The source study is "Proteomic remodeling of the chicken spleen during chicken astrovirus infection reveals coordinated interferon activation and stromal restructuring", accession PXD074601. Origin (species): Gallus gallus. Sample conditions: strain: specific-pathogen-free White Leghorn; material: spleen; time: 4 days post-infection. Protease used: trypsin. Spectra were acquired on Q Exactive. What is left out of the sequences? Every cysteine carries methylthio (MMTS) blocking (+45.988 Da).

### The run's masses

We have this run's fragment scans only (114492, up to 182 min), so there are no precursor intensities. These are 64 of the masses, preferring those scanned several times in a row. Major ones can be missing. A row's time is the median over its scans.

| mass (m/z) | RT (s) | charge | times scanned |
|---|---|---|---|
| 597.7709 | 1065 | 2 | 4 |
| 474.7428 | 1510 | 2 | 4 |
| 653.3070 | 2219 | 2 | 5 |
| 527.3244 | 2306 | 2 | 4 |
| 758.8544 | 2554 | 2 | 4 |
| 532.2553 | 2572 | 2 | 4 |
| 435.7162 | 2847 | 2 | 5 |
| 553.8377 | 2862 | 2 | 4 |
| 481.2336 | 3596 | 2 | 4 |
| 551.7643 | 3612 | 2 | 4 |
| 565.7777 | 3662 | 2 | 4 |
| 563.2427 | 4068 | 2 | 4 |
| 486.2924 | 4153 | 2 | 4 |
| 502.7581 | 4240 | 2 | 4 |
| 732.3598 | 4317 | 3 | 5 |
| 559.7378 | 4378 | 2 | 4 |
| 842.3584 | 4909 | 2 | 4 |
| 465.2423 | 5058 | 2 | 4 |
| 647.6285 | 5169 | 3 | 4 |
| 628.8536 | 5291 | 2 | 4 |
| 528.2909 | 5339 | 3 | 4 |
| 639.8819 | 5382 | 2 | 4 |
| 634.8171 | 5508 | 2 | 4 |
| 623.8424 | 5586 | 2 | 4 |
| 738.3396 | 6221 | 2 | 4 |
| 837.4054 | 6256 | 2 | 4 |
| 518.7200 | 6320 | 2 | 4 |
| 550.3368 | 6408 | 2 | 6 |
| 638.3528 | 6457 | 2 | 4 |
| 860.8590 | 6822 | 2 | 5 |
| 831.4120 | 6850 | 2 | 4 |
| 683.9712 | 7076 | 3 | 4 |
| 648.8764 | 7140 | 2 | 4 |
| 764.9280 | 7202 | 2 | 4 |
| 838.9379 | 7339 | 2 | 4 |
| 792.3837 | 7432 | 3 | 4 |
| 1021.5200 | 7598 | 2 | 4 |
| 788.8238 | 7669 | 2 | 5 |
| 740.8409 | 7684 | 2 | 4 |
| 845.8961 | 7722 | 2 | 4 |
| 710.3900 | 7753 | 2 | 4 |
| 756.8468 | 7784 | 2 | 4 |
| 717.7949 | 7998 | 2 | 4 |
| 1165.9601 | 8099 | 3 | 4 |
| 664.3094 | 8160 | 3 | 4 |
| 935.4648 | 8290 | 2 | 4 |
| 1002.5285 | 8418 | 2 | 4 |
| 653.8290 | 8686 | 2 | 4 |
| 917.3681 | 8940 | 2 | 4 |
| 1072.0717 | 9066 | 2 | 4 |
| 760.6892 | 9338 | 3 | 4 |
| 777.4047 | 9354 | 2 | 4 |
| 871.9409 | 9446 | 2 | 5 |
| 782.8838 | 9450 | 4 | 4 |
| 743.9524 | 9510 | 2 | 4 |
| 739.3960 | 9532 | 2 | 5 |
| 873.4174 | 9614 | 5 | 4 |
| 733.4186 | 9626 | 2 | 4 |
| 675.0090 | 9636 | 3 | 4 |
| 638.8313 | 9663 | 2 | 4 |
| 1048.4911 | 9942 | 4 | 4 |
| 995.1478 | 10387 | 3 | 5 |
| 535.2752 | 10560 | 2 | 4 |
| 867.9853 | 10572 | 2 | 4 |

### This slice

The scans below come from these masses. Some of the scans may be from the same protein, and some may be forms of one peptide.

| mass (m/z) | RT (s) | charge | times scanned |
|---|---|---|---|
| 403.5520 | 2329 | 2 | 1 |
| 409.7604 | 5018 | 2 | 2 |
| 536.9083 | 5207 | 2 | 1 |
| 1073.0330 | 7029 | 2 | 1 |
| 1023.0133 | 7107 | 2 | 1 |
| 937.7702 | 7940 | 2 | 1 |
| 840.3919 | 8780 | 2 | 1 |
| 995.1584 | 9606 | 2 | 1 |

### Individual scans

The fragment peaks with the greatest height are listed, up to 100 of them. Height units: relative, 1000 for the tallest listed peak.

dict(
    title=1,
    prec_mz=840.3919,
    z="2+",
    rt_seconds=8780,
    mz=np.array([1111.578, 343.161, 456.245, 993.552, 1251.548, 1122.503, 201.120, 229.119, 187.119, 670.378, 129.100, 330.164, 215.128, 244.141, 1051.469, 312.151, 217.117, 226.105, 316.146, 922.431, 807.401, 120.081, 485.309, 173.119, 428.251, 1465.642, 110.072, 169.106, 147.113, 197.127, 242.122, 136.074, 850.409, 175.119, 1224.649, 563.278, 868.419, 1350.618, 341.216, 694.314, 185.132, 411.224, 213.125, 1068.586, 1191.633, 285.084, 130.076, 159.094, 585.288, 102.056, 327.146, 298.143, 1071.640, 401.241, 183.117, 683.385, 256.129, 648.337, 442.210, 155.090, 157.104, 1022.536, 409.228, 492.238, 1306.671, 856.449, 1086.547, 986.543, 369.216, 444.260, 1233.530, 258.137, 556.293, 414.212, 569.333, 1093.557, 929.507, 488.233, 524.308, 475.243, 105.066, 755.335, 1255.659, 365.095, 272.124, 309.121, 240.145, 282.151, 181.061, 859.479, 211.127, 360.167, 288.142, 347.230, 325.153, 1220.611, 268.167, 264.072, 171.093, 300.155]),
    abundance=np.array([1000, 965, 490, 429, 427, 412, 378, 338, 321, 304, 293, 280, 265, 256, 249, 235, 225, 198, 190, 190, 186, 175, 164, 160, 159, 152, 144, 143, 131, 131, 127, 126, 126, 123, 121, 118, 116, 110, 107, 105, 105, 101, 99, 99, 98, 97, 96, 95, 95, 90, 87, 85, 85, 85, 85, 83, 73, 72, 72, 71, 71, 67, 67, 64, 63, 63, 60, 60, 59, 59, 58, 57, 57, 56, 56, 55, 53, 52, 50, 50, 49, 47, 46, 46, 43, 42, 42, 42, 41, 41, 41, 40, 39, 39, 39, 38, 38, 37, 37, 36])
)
Suggested sequence: LTDVEAEDLMAWMR (99%)
Peak labels:
  102.056 E immonium
  159.094 W immonium
  175.119 y1
  197.127 b2-18
  300.155 int. VEA
  312.151 b3-18
  330.164 b3
  411.224 b4-18
  492.238 y3
  563.278 y4
  694.314 y5
  807.401 y6
  922.431 y7
  1051.469 y8
  1122.503 y9
  1233.530 y10-18
  1251.548 y10
  1350.618 y11
  1465.642 y12
Further peaks fit a co-eluting peptide: DLNLLPASWPESLPK, charge 2, m/z 840.45; its peaks: y1 147.113, b2 229.119, b3 343.161, b4 456.245, b5 569.333, y6 670.378, y10 1111.578

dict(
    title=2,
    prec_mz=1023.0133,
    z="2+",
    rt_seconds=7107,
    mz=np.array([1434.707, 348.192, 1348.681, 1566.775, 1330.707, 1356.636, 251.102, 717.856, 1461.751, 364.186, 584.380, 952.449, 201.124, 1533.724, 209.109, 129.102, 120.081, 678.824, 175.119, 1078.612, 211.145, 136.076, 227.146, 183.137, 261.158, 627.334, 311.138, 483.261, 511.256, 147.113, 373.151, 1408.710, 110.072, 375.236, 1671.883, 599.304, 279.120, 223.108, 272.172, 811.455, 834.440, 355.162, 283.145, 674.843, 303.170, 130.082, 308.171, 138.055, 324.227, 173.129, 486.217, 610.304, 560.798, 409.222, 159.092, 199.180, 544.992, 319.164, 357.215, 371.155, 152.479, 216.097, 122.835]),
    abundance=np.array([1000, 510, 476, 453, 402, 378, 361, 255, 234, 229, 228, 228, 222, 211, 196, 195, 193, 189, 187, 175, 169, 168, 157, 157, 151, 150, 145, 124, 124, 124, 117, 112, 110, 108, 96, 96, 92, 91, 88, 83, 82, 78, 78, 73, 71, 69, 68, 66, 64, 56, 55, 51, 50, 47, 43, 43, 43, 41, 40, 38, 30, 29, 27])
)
Suggested sequence: SIFYVPEQKPSMFDISR picked at isotope +1 (80%)
Peak labels:
  120.081 F immonium
  136.076 Y immonium
  173.129 a2
  175.119 y1
  201.124 b2
  348.192 b3
  355.162 int. PEQ
  375.236 y3
  483.261 a4
  511.256 b4
  717.856 y12(2+)
  952.449 y8
  1434.707 y12

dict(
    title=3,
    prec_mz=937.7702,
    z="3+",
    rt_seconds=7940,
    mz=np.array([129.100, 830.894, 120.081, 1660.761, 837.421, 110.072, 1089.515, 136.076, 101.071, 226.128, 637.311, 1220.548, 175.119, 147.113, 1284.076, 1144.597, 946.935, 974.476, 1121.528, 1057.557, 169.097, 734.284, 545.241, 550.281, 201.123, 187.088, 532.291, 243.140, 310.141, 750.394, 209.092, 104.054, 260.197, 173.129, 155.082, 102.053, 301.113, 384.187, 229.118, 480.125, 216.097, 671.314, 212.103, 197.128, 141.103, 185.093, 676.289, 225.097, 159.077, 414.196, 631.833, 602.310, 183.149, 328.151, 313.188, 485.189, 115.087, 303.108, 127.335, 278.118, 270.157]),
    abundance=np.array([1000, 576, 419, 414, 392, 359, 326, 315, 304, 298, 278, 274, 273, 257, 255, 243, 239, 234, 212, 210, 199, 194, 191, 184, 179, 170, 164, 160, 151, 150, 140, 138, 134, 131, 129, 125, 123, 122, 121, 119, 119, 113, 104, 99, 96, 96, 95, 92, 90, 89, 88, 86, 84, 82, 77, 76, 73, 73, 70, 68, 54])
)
Suggested sequence: KNPATNYETMPTELMDHSLSPFMR picked at isotope +1 (85%)
Peak labels:
  104.054 M immonium
  110.072 H immonium
  120.081 F immonium
  136.076 Y immonium
  175.119 y1
  328.151 int. PTE
  384.187 int. NPAT
  550.281 y4
  637.311 y5
  676.289 int. PATNYE
  750.394 y6
  830.894 y14(2+)
  837.421 y7
  946.935 y16(2+)
  974.476 y8
  1089.515 y9
  1220.548 y10
  1660.761 y14

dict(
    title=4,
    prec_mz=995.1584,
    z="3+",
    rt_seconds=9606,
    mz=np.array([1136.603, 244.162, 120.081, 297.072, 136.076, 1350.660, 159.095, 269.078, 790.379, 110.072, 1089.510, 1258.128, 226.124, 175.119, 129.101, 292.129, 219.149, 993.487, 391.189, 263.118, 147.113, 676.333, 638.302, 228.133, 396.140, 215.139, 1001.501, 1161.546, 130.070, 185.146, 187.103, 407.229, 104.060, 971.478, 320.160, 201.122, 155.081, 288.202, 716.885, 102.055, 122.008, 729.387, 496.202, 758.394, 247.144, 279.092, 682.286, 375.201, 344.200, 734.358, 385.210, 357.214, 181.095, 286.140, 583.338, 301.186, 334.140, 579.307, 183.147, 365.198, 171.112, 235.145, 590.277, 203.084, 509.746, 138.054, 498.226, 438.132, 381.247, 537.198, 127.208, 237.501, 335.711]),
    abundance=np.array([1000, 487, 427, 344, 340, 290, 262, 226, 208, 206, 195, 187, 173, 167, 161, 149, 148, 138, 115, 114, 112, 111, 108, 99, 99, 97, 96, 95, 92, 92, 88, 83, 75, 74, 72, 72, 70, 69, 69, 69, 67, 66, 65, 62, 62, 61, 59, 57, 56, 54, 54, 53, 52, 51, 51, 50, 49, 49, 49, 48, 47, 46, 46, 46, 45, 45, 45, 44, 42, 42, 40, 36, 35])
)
Suggested sequence: CFVAGWPQVEAFQARPDDLLIATYPK picked at isotope +2 (90%)
Peak labels:
  102.055 E immonium
  120.081 F immonium
  122.008 a1
  129.101 y1-18
  136.076 Y immonium
  147.113 y1
  159.095 W immonium
  171.112 int. VA
  219.149 int. FV-28
  228.133 int. QV
  244.162 y2
  247.144 int. FV
  269.078 a2
  297.072 b2
  375.201 int. FVAG
  396.140 b3
  407.229 y3
  579.307 y5
  1136.603 y20(2+)

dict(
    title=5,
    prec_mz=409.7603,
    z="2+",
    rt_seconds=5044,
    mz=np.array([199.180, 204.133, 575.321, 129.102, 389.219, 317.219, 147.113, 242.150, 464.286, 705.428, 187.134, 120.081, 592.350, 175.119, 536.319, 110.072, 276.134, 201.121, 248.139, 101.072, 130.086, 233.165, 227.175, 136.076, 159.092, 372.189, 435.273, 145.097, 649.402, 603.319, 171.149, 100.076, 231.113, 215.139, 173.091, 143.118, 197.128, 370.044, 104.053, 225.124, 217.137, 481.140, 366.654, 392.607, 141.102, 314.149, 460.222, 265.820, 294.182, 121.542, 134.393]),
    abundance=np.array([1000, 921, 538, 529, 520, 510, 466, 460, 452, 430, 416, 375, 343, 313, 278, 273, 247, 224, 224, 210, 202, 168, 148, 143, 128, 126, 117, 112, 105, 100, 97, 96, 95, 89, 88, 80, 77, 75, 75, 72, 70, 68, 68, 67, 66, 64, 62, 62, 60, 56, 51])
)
Suggested sequence: ILQFLGK (99%)
Peak labels:
  101.072 Q immonium
  120.081 F immonium
  129.102 y1-18
  130.086 y1-17
  147.113 y1
  199.180 a2
  204.133 y2
  227.175 b2
  242.150 int. LQ
  248.139 int. QF-28
  276.134 int. QF
  317.219 y3
  389.219 int. LQF
  464.286 y4
  575.321 y5-17
  592.350 y5
  705.428 y6

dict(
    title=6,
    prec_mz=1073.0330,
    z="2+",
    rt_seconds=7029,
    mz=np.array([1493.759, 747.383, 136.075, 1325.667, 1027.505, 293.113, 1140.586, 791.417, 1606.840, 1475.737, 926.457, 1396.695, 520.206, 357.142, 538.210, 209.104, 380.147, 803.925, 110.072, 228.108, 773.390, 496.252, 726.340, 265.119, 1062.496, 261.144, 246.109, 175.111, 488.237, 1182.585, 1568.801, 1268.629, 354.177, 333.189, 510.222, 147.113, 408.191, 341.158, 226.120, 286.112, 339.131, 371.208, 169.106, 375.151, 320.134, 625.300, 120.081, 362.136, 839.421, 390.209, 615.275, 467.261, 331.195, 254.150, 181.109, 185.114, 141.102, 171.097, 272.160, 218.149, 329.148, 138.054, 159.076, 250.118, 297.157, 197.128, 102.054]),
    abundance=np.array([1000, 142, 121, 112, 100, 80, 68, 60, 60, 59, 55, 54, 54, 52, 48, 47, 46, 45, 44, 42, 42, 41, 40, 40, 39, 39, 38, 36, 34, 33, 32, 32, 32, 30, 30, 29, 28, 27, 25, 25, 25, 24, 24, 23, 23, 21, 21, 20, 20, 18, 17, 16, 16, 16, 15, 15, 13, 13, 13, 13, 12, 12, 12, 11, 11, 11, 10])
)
Suggested sequence: YESSALPAGQLTSLTEYASR picked at isotope +1 (99%)
Peak labels:
  102.054 E immonium
  136.075 Y immonium
  159.076 int. SA
  226.120 int. PAG
  246.109 int. SSA
  254.150 int. SAL-18
  265.119 a2
  272.160 int. SAL
  293.113 b2
  333.189 y3
  354.177 int. PAGQ
  362.136 b3-18
  375.151 int. ESSA
  380.147 b3
  467.261 int. PAGQL
  496.252 y4
  510.222 a5
  520.206 b5-18
  538.210 b5
  625.300 y5
  726.340 y6
  747.383 y14(2+)
  803.925 y15(2+)
  839.421 y7
  926.457 y8
  1027.505 y9
  1140.586 y10
  1325.667 y12
  1396.695 y13
  1475.737 y14-18
  1493.759 y14
  1606.840 y15

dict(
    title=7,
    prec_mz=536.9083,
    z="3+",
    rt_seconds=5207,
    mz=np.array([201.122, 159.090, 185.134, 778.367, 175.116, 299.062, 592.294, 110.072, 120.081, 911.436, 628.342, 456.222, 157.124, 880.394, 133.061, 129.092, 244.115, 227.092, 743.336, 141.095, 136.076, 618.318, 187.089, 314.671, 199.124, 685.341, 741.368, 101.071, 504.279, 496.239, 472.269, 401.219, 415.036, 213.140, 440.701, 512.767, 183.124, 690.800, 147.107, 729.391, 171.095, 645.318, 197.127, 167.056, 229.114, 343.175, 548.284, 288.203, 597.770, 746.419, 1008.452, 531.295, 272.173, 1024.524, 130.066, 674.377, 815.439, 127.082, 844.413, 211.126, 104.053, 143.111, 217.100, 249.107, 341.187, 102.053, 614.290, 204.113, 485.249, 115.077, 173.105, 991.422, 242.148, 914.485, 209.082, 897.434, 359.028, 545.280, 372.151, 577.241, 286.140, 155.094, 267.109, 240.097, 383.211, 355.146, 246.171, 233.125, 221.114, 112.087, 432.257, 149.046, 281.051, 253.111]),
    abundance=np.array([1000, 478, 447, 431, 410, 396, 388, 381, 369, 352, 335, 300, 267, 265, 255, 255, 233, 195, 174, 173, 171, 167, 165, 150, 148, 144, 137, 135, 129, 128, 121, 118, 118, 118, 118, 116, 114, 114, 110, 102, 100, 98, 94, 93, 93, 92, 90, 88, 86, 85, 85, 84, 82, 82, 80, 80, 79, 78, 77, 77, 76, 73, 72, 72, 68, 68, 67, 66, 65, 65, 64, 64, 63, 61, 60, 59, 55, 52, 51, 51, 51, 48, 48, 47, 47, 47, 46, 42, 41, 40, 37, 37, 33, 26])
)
Suggested sequence: DIGEWQHEEFYR (99%)
Peak labels:
  101.071 Q immonium
  110.072 H immonium
  112.087 R-17 immonium
  120.081 F immonium
  136.076 Y immonium
  159.090 W immonium
  175.116 y1
  201.122 a2
  229.114 b2
  286.140 b3
  440.701 y6(2+)
  485.249 y3
  597.770 y8(2+)
  614.290 y4
  690.800 y10(2+)
  743.336 y5
  880.394 y6
  991.422 y7-17
  1008.452 y7
Further peaks fit a co-eluting peptide: DQQLVLPEHFPER, charge 3, m/z 536.61; its peaks: b3 372.151, y4 548.284, y5 685.341, y7 911.436, y8 1024.524

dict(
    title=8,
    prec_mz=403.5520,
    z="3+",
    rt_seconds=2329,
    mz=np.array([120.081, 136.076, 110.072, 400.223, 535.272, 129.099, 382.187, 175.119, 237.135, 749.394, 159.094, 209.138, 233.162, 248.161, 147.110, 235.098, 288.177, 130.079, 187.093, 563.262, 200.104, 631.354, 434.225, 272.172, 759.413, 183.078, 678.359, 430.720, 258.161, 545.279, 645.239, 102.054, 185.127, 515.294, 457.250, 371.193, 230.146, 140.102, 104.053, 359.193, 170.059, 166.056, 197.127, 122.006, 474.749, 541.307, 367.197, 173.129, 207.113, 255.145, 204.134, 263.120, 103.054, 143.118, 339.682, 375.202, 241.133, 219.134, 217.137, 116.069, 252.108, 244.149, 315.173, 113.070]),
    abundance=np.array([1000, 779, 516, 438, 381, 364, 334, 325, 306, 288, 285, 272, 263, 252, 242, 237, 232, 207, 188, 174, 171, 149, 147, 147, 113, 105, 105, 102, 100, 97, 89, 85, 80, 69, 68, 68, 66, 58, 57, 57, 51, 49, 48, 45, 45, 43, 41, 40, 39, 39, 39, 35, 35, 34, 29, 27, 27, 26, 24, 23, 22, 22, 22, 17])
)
Suggested sequence: FIAQAYDKPR (99%)
Peak labels:
  120.081 F immonium
  136.076 Y immonium
  175.119 y1
  233.162 a2
  255.145 y2-17
  272.172 y2
  339.682 y5(2+)
  375.202 y6(2+)
  430.720 y7-17(2+)
  474.749 y8(2+)
  515.294 y4
  678.359 y5
  749.394 y6

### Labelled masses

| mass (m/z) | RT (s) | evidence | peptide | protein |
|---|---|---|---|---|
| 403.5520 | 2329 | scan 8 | FIAQAYDKPR | Heat shock protein 75 kDa, mitochondrial (Q5ZMF6) |
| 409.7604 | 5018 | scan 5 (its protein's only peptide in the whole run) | ILQFLGK | SULT1E1 (rests on one peptide) |
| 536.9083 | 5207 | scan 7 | DIGEWQHEEFYR | Heat shock protein 75 kDa, mitochondrial (Q5ZMF6) |
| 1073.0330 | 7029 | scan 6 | YESSALPAGQLTSLTEYASR picked at isotope +1 | Heat shock protein 75 kDa, mitochondrial (Q5ZMF6) |
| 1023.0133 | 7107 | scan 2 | SIFYVPEQKPSMFDISR picked at isotope +1 (uncertain) | Heat shock protein 75 kDa, mitochondrial (Q5ZMF6), if the peptide is right |
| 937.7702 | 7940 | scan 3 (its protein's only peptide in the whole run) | KNPATNYETMPTELMDHSLSPFMR picked at isotope +1 | SULT1E1 (rests on one peptide) |
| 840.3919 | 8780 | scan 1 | LTDVEAEDLMAWMR | Heat shock protein 75 kDa, mitochondrial (Q5ZMF6) |
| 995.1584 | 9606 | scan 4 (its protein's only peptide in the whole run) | CFVAGWPQVEAFQARPDDLLIATYPK picked at isotope +2 | SULT1E1 (rests on one peptide) |

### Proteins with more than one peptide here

- Scans 1, 6, 7 and 8: 4 peptides of Heat shock protein 75 kDa, mitochondrial (RCJMB04_2d7, Q5ZMF6). These scans cover residues 305-326, 470-489 and 574-587 of its 704 residues. Scan 2 may belong here too.
- Scans 3, 4 and 5: 3 peptides of Sulfotransferase (SULT1E1, F1NMA2). These scans cover residues 22-47, 206-212 and 233-256 of its 294 residues.